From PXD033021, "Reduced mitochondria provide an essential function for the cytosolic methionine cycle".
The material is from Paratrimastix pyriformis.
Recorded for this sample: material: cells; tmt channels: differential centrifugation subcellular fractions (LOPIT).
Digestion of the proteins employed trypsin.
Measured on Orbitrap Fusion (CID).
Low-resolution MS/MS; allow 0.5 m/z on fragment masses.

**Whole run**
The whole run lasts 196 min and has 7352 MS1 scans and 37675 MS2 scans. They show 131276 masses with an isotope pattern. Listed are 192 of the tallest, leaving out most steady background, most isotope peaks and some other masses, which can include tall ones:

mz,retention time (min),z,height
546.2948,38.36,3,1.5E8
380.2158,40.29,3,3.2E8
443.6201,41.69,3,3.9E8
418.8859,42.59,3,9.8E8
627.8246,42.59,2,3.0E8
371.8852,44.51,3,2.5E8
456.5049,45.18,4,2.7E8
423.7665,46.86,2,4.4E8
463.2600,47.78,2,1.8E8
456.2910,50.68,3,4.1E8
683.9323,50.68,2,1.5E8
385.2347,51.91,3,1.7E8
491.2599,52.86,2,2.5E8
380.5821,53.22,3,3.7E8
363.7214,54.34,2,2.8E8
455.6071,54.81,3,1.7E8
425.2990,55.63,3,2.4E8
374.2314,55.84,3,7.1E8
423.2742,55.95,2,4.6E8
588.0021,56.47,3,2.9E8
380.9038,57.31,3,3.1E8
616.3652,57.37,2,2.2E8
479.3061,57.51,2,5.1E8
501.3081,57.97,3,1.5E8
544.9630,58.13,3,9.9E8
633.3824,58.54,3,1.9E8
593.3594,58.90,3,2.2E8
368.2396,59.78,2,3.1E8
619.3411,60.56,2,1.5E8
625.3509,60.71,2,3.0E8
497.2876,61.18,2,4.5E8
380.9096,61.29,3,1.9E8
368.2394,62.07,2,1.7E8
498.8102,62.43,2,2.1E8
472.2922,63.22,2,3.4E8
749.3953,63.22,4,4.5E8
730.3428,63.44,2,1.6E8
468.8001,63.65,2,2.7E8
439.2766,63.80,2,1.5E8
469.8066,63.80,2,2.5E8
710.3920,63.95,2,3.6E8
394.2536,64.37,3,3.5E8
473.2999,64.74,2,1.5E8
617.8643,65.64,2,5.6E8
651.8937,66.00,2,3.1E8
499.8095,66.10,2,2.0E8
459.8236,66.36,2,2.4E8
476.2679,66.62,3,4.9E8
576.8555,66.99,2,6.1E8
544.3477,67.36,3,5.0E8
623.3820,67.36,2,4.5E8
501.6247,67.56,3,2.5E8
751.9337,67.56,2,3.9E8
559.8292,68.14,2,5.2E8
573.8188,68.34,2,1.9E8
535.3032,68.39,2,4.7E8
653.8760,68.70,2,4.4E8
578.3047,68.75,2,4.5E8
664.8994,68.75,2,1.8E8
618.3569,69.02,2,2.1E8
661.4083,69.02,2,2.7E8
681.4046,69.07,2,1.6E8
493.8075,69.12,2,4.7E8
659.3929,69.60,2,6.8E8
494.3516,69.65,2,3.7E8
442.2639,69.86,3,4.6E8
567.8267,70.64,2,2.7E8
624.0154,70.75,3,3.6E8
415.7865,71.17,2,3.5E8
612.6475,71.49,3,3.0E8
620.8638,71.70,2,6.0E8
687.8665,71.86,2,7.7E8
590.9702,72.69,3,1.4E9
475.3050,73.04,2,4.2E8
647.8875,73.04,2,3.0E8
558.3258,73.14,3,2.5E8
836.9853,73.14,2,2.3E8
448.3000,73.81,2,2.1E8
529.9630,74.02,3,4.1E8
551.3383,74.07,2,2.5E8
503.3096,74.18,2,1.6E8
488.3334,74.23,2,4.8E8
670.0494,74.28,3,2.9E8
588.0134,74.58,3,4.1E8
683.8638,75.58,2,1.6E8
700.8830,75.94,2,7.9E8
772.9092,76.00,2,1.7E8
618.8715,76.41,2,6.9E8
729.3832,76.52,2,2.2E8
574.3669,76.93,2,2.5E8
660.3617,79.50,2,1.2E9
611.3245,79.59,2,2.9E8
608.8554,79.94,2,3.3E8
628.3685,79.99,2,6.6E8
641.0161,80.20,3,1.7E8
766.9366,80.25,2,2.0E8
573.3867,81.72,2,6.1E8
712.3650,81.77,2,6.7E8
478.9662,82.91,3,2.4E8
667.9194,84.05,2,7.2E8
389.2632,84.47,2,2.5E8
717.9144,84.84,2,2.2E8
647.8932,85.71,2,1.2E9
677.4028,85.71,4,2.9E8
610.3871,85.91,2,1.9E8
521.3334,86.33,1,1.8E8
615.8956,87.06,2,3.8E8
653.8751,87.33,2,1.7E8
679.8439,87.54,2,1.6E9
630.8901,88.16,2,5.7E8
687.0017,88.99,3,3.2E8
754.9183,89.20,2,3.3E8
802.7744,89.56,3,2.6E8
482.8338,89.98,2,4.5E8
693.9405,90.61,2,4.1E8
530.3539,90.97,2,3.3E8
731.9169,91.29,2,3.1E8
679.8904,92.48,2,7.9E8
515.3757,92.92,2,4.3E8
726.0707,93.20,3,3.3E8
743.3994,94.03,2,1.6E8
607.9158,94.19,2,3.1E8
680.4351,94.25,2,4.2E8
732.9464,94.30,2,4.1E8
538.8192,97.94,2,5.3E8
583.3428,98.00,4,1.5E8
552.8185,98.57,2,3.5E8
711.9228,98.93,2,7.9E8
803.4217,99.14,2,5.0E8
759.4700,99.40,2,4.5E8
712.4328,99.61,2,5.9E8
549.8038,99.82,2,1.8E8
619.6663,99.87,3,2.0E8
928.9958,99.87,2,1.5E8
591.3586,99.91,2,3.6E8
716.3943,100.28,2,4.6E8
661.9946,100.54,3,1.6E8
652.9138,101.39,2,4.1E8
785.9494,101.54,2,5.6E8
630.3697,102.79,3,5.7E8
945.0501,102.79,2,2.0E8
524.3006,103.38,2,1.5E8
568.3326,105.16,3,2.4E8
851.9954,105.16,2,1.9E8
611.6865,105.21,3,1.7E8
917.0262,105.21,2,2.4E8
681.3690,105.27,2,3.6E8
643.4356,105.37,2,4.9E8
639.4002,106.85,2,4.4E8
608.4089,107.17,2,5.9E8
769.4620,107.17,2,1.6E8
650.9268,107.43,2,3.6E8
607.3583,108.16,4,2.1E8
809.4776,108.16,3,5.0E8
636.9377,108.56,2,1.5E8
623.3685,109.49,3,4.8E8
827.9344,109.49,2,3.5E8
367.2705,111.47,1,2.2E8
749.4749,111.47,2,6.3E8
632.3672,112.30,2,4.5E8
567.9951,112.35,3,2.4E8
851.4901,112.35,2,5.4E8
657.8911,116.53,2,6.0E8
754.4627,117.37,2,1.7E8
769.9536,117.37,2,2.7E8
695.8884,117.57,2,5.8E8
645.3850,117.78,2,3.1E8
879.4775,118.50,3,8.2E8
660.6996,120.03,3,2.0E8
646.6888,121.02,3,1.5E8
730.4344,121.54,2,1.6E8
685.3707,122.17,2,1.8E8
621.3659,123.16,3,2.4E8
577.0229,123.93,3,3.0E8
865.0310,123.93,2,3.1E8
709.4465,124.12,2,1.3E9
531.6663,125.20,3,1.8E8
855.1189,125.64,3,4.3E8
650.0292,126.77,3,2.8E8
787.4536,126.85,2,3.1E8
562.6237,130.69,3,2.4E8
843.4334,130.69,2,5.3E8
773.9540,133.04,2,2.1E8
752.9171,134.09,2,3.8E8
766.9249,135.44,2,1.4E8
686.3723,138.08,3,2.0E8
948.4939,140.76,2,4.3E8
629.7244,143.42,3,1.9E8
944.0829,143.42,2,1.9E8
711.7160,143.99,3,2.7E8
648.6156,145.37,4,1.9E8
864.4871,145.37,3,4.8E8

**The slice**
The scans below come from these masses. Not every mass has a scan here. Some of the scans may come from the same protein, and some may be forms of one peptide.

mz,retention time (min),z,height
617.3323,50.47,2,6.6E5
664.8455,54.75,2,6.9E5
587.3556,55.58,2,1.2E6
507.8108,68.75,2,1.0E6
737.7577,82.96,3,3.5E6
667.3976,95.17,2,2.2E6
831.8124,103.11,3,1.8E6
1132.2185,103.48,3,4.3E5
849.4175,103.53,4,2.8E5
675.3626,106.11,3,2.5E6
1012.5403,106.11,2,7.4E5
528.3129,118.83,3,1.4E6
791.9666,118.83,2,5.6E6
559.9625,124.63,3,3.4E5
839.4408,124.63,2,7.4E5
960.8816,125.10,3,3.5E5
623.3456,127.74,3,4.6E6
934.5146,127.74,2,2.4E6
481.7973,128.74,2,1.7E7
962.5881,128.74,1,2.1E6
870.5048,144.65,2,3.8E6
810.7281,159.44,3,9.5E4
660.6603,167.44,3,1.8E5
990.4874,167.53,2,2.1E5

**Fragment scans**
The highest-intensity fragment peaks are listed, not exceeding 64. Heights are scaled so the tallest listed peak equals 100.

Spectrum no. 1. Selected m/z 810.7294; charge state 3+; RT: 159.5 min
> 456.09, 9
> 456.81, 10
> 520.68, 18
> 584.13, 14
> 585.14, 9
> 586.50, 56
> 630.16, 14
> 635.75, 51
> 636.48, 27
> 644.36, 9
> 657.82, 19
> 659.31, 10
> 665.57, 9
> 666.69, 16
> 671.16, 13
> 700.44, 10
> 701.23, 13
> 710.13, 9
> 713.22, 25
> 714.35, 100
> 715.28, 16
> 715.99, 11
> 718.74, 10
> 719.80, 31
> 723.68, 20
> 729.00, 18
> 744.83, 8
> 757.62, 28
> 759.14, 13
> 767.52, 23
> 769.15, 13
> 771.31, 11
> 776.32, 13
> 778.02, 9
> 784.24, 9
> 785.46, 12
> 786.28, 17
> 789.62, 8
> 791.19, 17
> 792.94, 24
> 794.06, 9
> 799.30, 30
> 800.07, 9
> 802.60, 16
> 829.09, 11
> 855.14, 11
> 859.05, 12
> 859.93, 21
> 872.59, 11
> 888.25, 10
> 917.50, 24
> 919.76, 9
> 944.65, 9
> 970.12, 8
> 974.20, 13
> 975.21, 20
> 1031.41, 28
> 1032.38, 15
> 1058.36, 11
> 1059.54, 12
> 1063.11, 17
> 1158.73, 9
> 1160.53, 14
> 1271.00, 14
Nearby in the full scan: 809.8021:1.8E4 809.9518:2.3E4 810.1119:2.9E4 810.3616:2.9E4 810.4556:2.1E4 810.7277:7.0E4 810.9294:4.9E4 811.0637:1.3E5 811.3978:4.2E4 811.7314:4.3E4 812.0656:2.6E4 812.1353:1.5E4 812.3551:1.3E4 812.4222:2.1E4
Top candidate: (tmt)-EVDAALTEIVEGGGFEDYMR 99%
Matched peaks: [(584.13, "y4"), (713.22, "y5"), (974.20, "y8"), (1031.41, "y9"), (630.16, "y11^2"), (644.36, "b4"), (586.50, "b9^2"), (635.75, "b10^2"), (700.44, "b11^2"), (729.00, "b12^2"), (757.62, "b13^2"), (1063.11, "b18^2"), (719.80, "b12-H2O^2"), (1032.38, "y9 isotope")]

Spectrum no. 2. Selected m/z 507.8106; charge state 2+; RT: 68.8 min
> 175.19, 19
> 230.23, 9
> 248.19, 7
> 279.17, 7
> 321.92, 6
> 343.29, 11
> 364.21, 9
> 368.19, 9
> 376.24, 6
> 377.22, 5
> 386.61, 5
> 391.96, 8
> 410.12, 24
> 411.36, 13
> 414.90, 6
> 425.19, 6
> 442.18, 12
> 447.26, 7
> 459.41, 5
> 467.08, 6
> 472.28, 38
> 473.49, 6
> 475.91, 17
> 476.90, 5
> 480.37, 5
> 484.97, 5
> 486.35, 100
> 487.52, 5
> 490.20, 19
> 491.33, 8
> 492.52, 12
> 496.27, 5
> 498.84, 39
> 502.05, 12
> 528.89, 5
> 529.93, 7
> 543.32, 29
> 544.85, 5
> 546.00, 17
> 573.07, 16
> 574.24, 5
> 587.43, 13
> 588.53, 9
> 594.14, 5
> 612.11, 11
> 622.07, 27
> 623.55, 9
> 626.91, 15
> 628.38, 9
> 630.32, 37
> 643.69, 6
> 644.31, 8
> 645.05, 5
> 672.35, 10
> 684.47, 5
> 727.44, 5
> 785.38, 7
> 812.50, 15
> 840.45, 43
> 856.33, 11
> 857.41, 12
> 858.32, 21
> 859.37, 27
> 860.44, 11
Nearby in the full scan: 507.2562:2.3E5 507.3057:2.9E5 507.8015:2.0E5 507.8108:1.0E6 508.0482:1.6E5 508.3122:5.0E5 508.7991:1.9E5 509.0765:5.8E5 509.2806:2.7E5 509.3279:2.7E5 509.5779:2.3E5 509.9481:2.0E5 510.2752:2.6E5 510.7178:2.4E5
Top candidate: (tmt)-LETGPLR 99%
Matched peaks: [(175.19, "y1"), (442.18, "y4"), (543.32, "y5"), (672.35, "y6"), (343.29, "b1"), (472.28, "b2"), (630.32, "b4"), (727.44, "b5"), (840.45, "b6"), (368.19, "y3-NH3"), (425.19, "y4-NH3"), (812.50, "a6"), (498.84, "precursor-H2O^2")]

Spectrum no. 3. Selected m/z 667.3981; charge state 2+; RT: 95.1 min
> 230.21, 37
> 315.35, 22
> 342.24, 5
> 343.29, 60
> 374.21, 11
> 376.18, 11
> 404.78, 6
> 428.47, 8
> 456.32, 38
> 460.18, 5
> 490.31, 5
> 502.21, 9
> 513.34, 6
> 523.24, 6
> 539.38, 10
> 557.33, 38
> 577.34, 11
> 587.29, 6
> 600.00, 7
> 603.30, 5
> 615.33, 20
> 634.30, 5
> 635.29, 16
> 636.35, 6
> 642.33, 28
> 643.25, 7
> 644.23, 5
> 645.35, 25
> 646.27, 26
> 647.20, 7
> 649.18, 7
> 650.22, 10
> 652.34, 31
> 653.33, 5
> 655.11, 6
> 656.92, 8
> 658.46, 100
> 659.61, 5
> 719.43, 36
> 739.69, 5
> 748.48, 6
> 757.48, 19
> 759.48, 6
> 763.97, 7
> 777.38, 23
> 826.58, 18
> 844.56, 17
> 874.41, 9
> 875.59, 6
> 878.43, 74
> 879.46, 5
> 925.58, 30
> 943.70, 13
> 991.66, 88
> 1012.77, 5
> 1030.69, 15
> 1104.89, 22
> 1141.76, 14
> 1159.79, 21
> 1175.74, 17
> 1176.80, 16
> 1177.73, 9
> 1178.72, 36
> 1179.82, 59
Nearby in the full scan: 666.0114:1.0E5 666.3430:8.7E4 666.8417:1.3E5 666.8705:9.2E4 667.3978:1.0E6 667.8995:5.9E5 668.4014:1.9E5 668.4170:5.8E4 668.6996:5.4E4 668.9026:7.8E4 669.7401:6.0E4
Top candidate: (tmt)-LITISSVSER 99%
Matched peaks: [(490.31, "y4"), (577.34, "y5"), (777.38, "y7"), (878.43, "y8"), (991.66, "y9"), (343.29, "b1"), (456.32, "b2"), (557.33, "b3"), (757.48, "b5"), (844.56, "b6"), (943.70, "b7"), (1030.69, "b8"), (1159.79, "b9"), (374.21, "y3-NH3"), (646.27, "y6-H2O"), (759.48, "y7-H2O"), (539.38, "b3-H2O"), (826.58, "b6-H2O"), (925.58, "b7-H2O"), (315.35, "a1"), (428.47, "a2"), (658.46, "precursor-H2O^2"), (879.46, "y8 isotope")]

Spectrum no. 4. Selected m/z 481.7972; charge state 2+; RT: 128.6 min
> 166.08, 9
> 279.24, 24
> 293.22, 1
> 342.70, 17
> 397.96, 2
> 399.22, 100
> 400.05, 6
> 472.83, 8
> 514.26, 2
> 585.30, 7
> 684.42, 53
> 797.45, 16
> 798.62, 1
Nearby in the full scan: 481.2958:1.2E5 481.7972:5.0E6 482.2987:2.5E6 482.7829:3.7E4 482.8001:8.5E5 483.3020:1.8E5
Top candidate: (tmt)-AVNAVLF 99%
Matched peaks: [(166.08, "y1"), (279.24, "y2"), (514.26, "b3"), (585.30, "b4"), (684.42, "b5"), (797.45, "b6"), (472.83, "precursor-H2O^2"), (798.62, "b6 isotope")]

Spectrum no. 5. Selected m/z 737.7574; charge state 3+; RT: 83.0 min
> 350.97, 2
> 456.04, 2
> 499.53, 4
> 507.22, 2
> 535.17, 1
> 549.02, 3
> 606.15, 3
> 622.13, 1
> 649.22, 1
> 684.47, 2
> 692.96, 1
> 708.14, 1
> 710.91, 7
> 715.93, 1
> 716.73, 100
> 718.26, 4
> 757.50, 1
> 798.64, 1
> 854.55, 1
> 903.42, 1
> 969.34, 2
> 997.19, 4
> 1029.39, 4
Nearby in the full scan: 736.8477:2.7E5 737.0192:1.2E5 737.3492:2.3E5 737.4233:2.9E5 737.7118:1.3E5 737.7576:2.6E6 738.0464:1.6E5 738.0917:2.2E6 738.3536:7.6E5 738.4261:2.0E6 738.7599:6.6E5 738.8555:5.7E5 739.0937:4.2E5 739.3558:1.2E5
Top candidate: (tmt)-IK(tmt)PISVNSSQM(ox)IYTR 85%
Matched peaks: [(350.97, "b2^2"), (456.04, "b4^2"), (499.53, "b5^2"), (549.02, "b6^2"), (606.15, "b7^2")]

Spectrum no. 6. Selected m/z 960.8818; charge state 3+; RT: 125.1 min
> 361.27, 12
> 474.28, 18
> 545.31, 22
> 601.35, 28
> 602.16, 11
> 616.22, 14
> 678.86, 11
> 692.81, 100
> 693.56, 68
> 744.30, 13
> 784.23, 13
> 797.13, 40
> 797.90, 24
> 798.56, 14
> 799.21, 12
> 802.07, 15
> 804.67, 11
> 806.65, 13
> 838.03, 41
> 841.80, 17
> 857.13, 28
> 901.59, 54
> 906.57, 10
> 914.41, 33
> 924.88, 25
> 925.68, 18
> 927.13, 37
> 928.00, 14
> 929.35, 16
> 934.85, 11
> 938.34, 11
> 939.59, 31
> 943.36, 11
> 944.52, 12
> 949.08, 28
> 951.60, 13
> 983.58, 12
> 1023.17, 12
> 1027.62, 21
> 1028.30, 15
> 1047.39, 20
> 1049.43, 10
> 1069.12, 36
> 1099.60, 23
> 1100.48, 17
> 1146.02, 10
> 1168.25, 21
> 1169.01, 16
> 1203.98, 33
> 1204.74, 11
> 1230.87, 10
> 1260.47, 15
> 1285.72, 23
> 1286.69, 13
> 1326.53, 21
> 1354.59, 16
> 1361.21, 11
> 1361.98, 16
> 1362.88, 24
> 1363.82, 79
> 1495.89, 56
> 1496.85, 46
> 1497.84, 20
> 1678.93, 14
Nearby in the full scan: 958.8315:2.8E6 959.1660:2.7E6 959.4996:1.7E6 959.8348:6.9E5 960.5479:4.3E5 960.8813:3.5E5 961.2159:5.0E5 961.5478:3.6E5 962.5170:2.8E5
Top candidate: (tmt)-MLAAQGLIK(tmt)PISVNSSQMIYTR via the M+1 peak 98%
Matched peaks: [(1099.60, "y9"), (1285.72, "y11"), (1495.89, "y13"), (927.13, "y14^2"), (983.58, "y15^2"), (1168.25, "y19^2"), (1203.98, "y20^2"), (1260.47, "y21^2"), (361.27, "b1"), (474.28, "b2"), (545.31, "b3"), (616.22, "b4"), (744.30, "b5"), (914.41, "b7"), (1027.62, "b8"), (692.81, "b9^2"), (841.80, "b12^2"), (1100.48, "y9 isotope"), (1286.69, "y11 isotope"), (1496.85, "y13 isotope")]

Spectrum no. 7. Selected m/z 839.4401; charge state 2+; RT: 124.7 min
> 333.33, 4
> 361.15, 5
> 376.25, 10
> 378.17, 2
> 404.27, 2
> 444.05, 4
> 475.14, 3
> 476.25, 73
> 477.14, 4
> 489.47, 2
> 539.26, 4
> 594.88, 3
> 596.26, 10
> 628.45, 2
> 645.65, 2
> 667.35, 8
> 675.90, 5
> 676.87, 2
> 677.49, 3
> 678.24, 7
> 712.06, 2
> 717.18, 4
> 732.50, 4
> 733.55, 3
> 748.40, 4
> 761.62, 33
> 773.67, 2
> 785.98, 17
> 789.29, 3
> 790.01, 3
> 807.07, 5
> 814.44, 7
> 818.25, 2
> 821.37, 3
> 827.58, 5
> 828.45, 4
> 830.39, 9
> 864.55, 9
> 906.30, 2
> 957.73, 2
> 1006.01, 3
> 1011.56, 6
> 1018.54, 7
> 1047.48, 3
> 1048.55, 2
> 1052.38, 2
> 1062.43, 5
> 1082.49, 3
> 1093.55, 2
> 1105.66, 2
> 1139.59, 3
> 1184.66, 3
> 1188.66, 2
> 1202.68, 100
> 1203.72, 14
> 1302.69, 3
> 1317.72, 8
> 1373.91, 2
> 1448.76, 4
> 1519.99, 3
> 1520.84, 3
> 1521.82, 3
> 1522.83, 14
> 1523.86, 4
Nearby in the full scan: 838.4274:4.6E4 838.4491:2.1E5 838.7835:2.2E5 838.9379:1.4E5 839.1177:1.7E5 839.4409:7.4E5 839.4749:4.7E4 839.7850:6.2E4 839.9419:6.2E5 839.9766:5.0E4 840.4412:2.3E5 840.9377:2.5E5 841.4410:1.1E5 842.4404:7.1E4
Top candidate: (tmt)-MDPSGFFAGYK(tmt) 99%
Matched peaks: [(376.25, "y1"), (539.26, "y2"), (596.26, "y3"), (667.35, "y4"), (814.44, "y5"), (1018.54, "y7"), (1105.66, "y8"), (1202.68, "y9"), (1317.72, "y10"), (361.15, "b1"), (476.25, "b2"), (717.18, "b5"), (864.55, "b6"), (1011.56, "b7"), (1082.49, "b8"), (1139.59, "b9"), (1302.69, "b10"), (1184.66, "y9-H2O"), (333.33, "a1"), (830.39, "precursor-H2O^2"), (477.14, "b2 isotope"), (1203.72, "y9 isotope")]

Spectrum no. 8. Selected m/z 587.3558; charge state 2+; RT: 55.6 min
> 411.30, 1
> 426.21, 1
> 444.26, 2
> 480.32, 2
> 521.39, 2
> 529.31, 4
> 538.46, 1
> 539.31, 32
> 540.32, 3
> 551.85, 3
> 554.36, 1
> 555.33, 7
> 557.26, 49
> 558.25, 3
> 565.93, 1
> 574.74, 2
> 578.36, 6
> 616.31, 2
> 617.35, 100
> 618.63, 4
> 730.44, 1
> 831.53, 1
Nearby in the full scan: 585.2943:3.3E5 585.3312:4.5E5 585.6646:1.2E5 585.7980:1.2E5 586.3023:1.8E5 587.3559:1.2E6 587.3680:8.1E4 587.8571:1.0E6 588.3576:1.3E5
Top candidate: LTQTIPSGK(tmt) 99%
Matched peaks: [(617.35, "y4"), (444.26, "b4"), (557.26, "b5"), (426.21, "b4-H2O"), (539.31, "b5-H2O"), (529.31, "a5"), (578.36, "precursor-H2O^2"), (558.25, "b5 isotope")]

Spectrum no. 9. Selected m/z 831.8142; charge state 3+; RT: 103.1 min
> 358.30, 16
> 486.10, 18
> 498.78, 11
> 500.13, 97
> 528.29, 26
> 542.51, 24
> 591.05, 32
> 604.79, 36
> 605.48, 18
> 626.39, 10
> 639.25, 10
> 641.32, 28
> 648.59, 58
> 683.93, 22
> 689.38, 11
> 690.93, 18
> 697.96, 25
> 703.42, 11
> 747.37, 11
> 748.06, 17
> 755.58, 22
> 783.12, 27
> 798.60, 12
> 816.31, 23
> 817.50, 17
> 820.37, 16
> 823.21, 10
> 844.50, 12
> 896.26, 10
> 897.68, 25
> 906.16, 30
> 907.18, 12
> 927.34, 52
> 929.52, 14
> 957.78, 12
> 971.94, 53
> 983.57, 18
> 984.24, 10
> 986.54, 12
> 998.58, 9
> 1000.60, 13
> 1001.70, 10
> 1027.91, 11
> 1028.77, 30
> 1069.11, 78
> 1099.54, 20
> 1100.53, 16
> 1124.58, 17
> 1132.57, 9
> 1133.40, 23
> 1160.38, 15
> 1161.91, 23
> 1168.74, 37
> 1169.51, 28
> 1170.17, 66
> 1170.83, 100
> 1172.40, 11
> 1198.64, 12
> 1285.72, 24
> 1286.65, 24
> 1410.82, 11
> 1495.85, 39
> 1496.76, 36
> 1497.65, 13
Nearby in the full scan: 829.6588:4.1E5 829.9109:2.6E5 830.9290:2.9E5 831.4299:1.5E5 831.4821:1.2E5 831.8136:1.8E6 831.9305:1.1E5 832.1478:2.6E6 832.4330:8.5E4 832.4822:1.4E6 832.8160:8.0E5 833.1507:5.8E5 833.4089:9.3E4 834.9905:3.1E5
Top candidate: (tmt)-QGLIK(tmt)PISVNSSQMIYTR 99%
Matched peaks: [(1099.54, "y9"), (1198.64, "y10"), (1285.72, "y11"), (1495.85, "y13"), (927.34, "y14^2"), (983.57, "y15^2"), (358.30, "b1"), (528.29, "b3"), (641.32, "b4"), (998.58, "b5"), (604.79, "b7^2"), (648.59, "b8^2"), (697.96, "b9^2"), (798.60, "b11^2"), (906.16, "b13^2"), (971.94, "b14^2"), (1160.38, "b17^2"), (591.05, "y10-H2O^2"), (500.13, "b5^2 or a3"), (1100.53, "y9 isotope"), (1286.65, "y11 isotope"), (1496.76, "y13 isotope")]

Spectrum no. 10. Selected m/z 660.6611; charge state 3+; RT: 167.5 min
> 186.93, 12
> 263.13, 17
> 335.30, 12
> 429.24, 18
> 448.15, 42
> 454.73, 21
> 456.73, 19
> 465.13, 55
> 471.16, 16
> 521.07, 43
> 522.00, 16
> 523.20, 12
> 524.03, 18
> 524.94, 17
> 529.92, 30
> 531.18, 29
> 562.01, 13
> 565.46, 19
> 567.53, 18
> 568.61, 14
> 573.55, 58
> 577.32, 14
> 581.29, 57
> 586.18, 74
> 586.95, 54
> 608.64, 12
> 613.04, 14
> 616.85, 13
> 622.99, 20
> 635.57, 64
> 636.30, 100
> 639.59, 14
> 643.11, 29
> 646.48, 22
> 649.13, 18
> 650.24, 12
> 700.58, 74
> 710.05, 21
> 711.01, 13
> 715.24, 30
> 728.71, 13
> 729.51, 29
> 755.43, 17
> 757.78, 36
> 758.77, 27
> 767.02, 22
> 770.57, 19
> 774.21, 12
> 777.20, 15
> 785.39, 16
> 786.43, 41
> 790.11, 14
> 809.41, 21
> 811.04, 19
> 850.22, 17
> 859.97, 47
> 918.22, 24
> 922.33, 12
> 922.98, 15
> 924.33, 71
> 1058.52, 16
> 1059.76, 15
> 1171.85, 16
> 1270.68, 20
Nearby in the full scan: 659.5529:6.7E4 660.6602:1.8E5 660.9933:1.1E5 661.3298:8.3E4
Against scan 1, the neutral mass is about 450.20 Da lighter. The peaks in common include scan 1's b9^2, b11^2 and b13^2. Moved by the same mass: that scan's y5 to 263.13 (y2 here), y8 to 524.03 (y5 here), y9 to 581.29 (y6 here).
Top candidate: (tmt)-EVDAALTEIVEGGGFED 90%
Matched peaks: [(263.13, "y2"), (524.03, "y5"), (581.29, "y6"), (809.41, "y8"), (922.33, "y9"), (573.55, "b3"), (715.24, "b5"), (1058.52, "b8"), (529.92, "b8^2"), (1171.85, "b9"), (586.18, "b9^2"), (1270.68, "b10"), (636.30, "b10^2"), (700.58, "b11^2"), (757.78, "b13^2"), (924.33, "b16^2"), (521.07, "b8-H2O^2"), (777.20, "b14-H2O^2")]

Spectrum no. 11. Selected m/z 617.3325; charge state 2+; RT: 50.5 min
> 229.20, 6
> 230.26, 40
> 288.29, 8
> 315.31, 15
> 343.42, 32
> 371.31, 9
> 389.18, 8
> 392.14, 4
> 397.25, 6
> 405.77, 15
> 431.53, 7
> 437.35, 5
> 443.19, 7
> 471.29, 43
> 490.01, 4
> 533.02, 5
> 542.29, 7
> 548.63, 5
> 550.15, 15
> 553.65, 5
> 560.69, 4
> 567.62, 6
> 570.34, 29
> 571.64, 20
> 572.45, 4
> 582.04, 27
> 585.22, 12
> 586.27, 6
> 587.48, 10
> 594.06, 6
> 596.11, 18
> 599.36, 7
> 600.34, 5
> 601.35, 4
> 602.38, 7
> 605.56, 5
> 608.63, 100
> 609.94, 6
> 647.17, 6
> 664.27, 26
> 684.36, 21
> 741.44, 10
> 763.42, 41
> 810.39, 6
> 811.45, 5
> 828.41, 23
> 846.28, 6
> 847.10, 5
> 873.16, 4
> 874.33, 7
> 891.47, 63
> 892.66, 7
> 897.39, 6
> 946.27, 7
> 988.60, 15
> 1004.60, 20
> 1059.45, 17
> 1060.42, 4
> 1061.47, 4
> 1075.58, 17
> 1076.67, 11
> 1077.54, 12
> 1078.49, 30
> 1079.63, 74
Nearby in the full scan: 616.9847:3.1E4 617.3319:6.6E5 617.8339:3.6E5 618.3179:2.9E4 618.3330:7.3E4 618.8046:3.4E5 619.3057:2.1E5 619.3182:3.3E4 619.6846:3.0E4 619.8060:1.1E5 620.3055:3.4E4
Top candidate: (tmt)-LQVNGSC(cam)AR 99%
Matched peaks: [(550.15, "y5"), (664.27, "y6"), (763.42, "y7"), (891.47, "y8"), (343.42, "b1"), (471.29, "b2"), (570.34, "b3"), (684.36, "b4"), (741.44, "b5"), (828.41, "b6"), (988.60, "b7"), (1059.45, "b8"), (229.20, "y2-NH3"), (389.18, "y3-NH3"), (647.17, "y6-NH3"), (874.33, "y8-NH3"), (810.39, "b6-H2O"), (315.31, "a1"), (443.19, "a2"), (542.29, "a3"), (608.63, "precursor-H2O^2"), (892.66, "y8 isotope"), (1060.42, "b8 isotope")]

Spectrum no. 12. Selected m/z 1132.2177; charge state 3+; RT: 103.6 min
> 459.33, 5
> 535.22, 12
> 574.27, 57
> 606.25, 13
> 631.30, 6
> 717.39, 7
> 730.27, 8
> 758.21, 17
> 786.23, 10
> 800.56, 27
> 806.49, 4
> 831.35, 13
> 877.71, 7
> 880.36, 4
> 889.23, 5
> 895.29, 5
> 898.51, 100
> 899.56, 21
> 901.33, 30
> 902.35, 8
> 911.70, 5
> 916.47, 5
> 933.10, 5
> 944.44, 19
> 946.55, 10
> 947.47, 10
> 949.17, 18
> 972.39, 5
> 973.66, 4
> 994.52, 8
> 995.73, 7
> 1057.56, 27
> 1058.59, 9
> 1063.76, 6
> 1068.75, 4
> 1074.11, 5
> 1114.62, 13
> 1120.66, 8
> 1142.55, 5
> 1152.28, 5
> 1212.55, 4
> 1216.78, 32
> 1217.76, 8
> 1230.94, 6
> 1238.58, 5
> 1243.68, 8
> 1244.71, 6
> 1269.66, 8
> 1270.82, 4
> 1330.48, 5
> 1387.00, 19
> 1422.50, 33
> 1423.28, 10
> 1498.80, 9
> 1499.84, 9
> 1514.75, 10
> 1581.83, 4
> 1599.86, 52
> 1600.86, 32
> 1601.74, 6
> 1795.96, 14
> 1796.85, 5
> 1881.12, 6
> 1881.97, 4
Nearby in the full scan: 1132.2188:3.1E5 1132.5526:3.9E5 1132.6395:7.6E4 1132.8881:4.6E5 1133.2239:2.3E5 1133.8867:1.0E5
Top candidate: (tmt)-TQFPQYFQTQTPPSPSSPSSAPSPSSSSPR 99%
Matched peaks: [(717.39, "y7"), (901.33, "y9"), (972.39, "y10"), (574.27, "y12^2"), (1243.68, "y13"), (1514.75, "y16"), (758.21, "y16^2"), (1795.96, "y19"), (898.51, "y19^2"), (949.17, "y20^2"), (1063.76, "y22^2"), (459.33, "b2"), (606.25, "b3"), (831.35, "b5"), (994.52, "b6"), (1269.66, "b8"), (1498.80, "b10"), (1599.86, "b11"), (800.56, "b11^2"), (1881.12, "b14"), (1581.83, "b11-H2O"), (1238.58, "b21-H2O^2"), (1422.50, "b25-H2O^2"), (902.35, "y9 isotope"), (1244.71, "y13 isotope"), (1270.82, "b8 isotope"), (1499.84, "b10 isotope"), (1600.86, "b11 isotope"), (1796.85, "y19 isotope"), (1881.97, "b14 isotope")]

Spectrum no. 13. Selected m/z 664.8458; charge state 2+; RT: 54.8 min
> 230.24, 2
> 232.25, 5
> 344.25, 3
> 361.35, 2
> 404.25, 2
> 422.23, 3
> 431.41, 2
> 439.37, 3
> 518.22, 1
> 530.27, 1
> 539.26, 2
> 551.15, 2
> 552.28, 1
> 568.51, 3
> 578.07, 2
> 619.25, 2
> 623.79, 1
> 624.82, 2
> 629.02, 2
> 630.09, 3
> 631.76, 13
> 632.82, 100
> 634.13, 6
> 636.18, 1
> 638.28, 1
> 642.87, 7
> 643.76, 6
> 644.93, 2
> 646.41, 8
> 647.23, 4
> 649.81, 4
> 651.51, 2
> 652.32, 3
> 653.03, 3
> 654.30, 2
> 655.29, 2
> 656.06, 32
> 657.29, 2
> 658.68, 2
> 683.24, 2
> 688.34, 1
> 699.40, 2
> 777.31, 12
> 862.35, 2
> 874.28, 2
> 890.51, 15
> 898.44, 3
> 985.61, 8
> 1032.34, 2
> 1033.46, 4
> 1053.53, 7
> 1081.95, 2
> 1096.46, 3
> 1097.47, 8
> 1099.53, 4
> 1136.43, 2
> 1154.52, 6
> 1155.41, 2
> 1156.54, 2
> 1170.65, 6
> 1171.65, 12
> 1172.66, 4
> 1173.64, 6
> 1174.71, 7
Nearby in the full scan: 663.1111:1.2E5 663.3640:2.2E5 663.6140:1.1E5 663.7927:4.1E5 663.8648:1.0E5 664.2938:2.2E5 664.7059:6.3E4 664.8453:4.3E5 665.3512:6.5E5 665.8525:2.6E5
Top candidate: (tmt)-NSSQMIYTR 99%
Matched peaks: [(439.37, "y3"), (898.44, "y7"), (985.61, "y8"), (344.25, "b1"), (646.41, "b4"), (777.31, "b5"), (890.51, "b6"), (1053.53, "b7"), (1154.52, "b8"), (422.23, "y3-NH3"), (656.06, "precursor-H2O^2"), (647.23, "b4 isotope"), (1155.41, "b8 isotope")]

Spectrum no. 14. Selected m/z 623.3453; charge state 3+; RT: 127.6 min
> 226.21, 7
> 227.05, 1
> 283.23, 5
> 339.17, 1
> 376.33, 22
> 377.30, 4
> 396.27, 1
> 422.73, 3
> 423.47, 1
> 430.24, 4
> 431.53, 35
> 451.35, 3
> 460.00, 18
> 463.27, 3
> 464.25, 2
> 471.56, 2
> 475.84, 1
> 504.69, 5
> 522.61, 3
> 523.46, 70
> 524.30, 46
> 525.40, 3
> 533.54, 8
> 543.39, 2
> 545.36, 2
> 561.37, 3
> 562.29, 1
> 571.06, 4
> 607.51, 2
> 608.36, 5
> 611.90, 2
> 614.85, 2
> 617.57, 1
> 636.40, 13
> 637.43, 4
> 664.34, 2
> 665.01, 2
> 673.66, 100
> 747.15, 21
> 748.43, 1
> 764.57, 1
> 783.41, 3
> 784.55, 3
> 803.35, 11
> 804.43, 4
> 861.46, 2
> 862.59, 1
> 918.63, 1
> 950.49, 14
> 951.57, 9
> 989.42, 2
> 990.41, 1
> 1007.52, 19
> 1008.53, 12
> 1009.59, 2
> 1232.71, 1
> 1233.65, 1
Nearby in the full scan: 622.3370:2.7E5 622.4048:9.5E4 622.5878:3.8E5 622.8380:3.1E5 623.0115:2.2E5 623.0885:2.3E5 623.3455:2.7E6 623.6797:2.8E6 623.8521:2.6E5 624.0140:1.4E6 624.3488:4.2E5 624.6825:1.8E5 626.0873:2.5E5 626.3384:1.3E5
Top candidate: (tmt)-SIDEEFGPQLFK(tmt) 99%
Matched peaks: [(376.33, "y1"), (523.46, "y2"), (636.40, "y3"), (431.53, "y5^2"), (460.00, "y6^2"), (533.54, "y7^2"), (430.24, "b2"), (545.36, "b3"), (803.35, "b5"), (950.49, "b6"), (1007.52, "b7"), (673.66, "b10^2"), (747.15, "b11^2"), (377.30, "y1 isotope"), (637.43, "y3 isotope"), (804.43, "b5 isotope"), (951.57, "b6 isotope"), (1008.53, "b7 isotope")]

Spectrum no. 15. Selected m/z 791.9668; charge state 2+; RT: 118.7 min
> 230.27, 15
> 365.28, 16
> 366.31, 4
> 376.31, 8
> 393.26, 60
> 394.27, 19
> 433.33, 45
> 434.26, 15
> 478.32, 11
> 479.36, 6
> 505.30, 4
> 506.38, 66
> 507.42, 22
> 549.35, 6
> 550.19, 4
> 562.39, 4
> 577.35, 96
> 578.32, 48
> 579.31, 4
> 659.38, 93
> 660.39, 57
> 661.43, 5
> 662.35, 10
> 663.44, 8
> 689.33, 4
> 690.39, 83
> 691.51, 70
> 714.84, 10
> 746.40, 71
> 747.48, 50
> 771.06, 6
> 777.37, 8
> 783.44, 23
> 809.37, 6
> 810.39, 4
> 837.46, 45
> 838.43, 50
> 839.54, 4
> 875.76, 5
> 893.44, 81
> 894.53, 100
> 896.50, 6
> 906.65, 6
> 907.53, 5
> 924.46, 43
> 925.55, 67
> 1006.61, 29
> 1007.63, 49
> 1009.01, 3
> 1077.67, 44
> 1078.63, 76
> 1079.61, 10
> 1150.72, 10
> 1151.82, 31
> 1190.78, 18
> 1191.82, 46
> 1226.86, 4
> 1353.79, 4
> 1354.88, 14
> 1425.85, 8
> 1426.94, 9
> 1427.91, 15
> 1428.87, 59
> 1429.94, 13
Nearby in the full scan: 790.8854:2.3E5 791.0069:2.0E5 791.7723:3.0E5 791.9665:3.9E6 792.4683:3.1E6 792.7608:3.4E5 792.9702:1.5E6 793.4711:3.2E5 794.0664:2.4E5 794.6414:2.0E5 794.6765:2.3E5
Top candidate: (tmt)-YIAIFSPEGK(tmt) 99%
Matched peaks: [(376.31, "y1"), (433.33, "y2"), (562.39, "y3"), (659.38, "y4"), (746.40, "y5"), (893.44, "y6"), (1006.61, "y7"), (1077.67, "y8"), (1190.78, "y9"), (393.26, "b1"), (506.38, "b2"), (577.35, "b3"), (690.39, "b4"), (837.46, "b5"), (924.46, "b6"), (1150.72, "b8"), (906.65, "b6-H2O"), (365.28, "a1"), (478.32, "a2"), (549.35, "a3"), (662.35, "a4"), (896.50, "a6"), (394.27, "b1 isotope"), (434.26, "y2 isotope"), (507.42, "b2 isotope"), (578.32, "b3 isotope")]

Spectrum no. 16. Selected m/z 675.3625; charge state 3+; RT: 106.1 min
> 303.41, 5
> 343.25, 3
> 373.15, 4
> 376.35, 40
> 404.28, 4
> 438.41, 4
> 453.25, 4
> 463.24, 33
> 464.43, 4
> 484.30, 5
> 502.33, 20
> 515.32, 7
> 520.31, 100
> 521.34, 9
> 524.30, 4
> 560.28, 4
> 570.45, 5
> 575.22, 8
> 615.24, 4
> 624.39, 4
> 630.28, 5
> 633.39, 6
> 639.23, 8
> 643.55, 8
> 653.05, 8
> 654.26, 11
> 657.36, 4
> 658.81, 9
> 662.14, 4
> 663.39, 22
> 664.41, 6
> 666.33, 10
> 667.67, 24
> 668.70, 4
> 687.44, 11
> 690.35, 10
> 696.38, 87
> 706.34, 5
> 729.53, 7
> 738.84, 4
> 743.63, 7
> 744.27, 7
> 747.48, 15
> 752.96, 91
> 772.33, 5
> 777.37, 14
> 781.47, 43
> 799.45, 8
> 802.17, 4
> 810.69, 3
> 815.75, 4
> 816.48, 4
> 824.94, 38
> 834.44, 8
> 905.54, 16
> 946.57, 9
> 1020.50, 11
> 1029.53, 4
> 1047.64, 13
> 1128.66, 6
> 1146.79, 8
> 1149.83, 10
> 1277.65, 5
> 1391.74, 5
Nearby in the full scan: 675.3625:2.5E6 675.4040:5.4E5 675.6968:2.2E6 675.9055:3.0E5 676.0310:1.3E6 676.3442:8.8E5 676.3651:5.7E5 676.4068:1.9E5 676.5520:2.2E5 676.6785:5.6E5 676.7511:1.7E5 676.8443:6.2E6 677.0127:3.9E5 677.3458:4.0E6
Top candidate: (tmt)-LFDTAGADEQGGLGSK(tmt) 99%
Matched peaks: [(376.35, "y1"), (463.24, "y2"), (520.31, "y3"), (633.39, "y4"), (690.35, "y5"), (747.48, "y6"), (438.41, "y7^2"), (560.28, "y9^2"), (624.39, "y11^2"), (343.25, "b1"), (706.34, "b4"), (777.37, "b5"), (834.44, "b6"), (905.54, "b7"), (1020.50, "b8"), (575.22, "b9^2"), (1277.65, "b10"), (639.23, "b10^2"), (667.67, "b11^2"), (1391.74, "b12"), (696.38, "b12^2"), (752.96, "b13^2"), (781.47, "b14^2"), (824.94, "b15^2"), (729.53, "y6-H2O"), (630.28, "b10-H2O^2"), (658.81, "b11-H2O^2"), (687.44, "b12-H2O^2"), (772.33, "b14-H2O^2"), (464.43, "y2 isotope"), (521.34, "y3 isotope")]

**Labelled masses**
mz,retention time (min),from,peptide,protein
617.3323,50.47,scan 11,(tmt)-LQVNGSC(cam)AR,40S ribosomal protein S25 (A0ABQ8UUD8)
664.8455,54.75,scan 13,(tmt)-NSSQMIYTR,40S ribosomal protein S25 (A0ABQ8UUD8)
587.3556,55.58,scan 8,LTQTIPSGK(tmt),40S ribosomal protein S25 (A0ABQ8UUD8)
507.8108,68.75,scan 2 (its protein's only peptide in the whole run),(tmt)-LETGPLR,C2 domain-containing protein (A0ABQ8UT28) (rests on one peptide)
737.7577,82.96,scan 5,(tmt)-IK(tmt)PISVNSSQM(ox)IYTR,40S ribosomal protein S25 (A0ABQ8UUD8)
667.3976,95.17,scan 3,(tmt)-LITISSVSER,40S ribosomal protein S25 (A0ABQ8UUD8)
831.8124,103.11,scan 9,(tmt)-QGLIK(tmt)PISVNSSQMIYTR,40S ribosomal protein S25 (A0ABQ8UUD8)
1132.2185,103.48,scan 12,(tmt)-TQFPQYFQTQTPPSPSSPSSAPSPSSSSPR,Hydrogenase maturase HydF (M4QSK6)
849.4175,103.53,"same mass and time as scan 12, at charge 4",(tmt)-TQFPQYFQTQTPPSPSSPSSAPSPSSSSPR,Hydrogenase maturase HydF (M4QSK6)
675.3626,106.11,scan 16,(tmt)-LFDTAGADEQGGLGSK(tmt),Hydrogenase maturase HydF (M4QSK6)
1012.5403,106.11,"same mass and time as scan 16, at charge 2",(tmt)-LFDTAGADEQGGLGSK(tmt),Hydrogenase maturase HydF (M4QSK6)
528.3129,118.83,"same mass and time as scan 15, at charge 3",(tmt)-YIAIFSPEGK(tmt),Proteasome subunit alpha type-6-B (A0ABQ8UIP3)
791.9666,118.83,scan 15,(tmt)-YIAIFSPEGK(tmt),Proteasome subunit alpha type-6-B (A0ABQ8UIP3)
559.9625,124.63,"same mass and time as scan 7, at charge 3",(tmt)-MDPSGFFAGYK(tmt),Proteasome subunit alpha type-6-B (A0ABQ8UIP3)
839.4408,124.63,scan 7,(tmt)-MDPSGFFAGYK(tmt),Proteasome subunit alpha type-6-B (A0ABQ8UIP3)
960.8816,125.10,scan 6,(tmt)-MLAAQGLIK(tmt)PISVNSSQMIYTR via the M+1 peak,40S ribosomal protein S25 (A0ABQ8UUD8)
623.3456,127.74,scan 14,(tmt)-SIDEEFGPQLFK(tmt),Proteasome subunit alpha type-6-B (A0ABQ8UIP3)
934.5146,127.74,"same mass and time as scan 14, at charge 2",(tmt)-SIDEEFGPQLFK(tmt),Proteasome subunit alpha type-6-B (A0ABQ8UIP3)
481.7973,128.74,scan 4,(tmt)-AVNAVLF,40S ribosomal protein S25 (A0ABQ8UUD8)
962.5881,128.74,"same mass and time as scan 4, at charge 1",(tmt)-AVNAVLF,40S ribosomal protein S25 (A0ABQ8UUD8)
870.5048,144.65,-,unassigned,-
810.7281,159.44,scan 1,(tmt)-EVDAALTEIVEGGGFEDYMR,Proteasome subunit alpha type-6-B (A0ABQ8UIP3)
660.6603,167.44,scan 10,(tmt)-EVDAALTEIVEGGGFED,Proteasome subunit alpha type-6-B (A0ABQ8UIP3)
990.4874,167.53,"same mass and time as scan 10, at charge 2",(tmt)-EVDAALTEIVEGGGFED,Proteasome subunit alpha type-6-B (A0ABQ8UIP3)

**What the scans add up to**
- Scans 1, 7, 10, 14 and 15: 5 peptides of Proteasome subunit alpha type-6-B (PAPYR_4888, A0ABQ8UIP3). These scans cover residues 1683-1692, 1813-1835 and 1882-1901 of its 1914 residues.
- Scans 3, 4, 5, 6, 8, 9, 11 and 13: 8 peptides of 40S ribosomal protein S25 (PAPYR_1812, A0ABQ8UUD8). These scans cover residues 31-37, 45-72 and 77-98 of its 112 residues.
- Scans 12 and 16: 2 peptides of Hydrogenase maturase HydF (M4QSK6). These scans cover residues 122-137 and 214-243 of its 548 residues.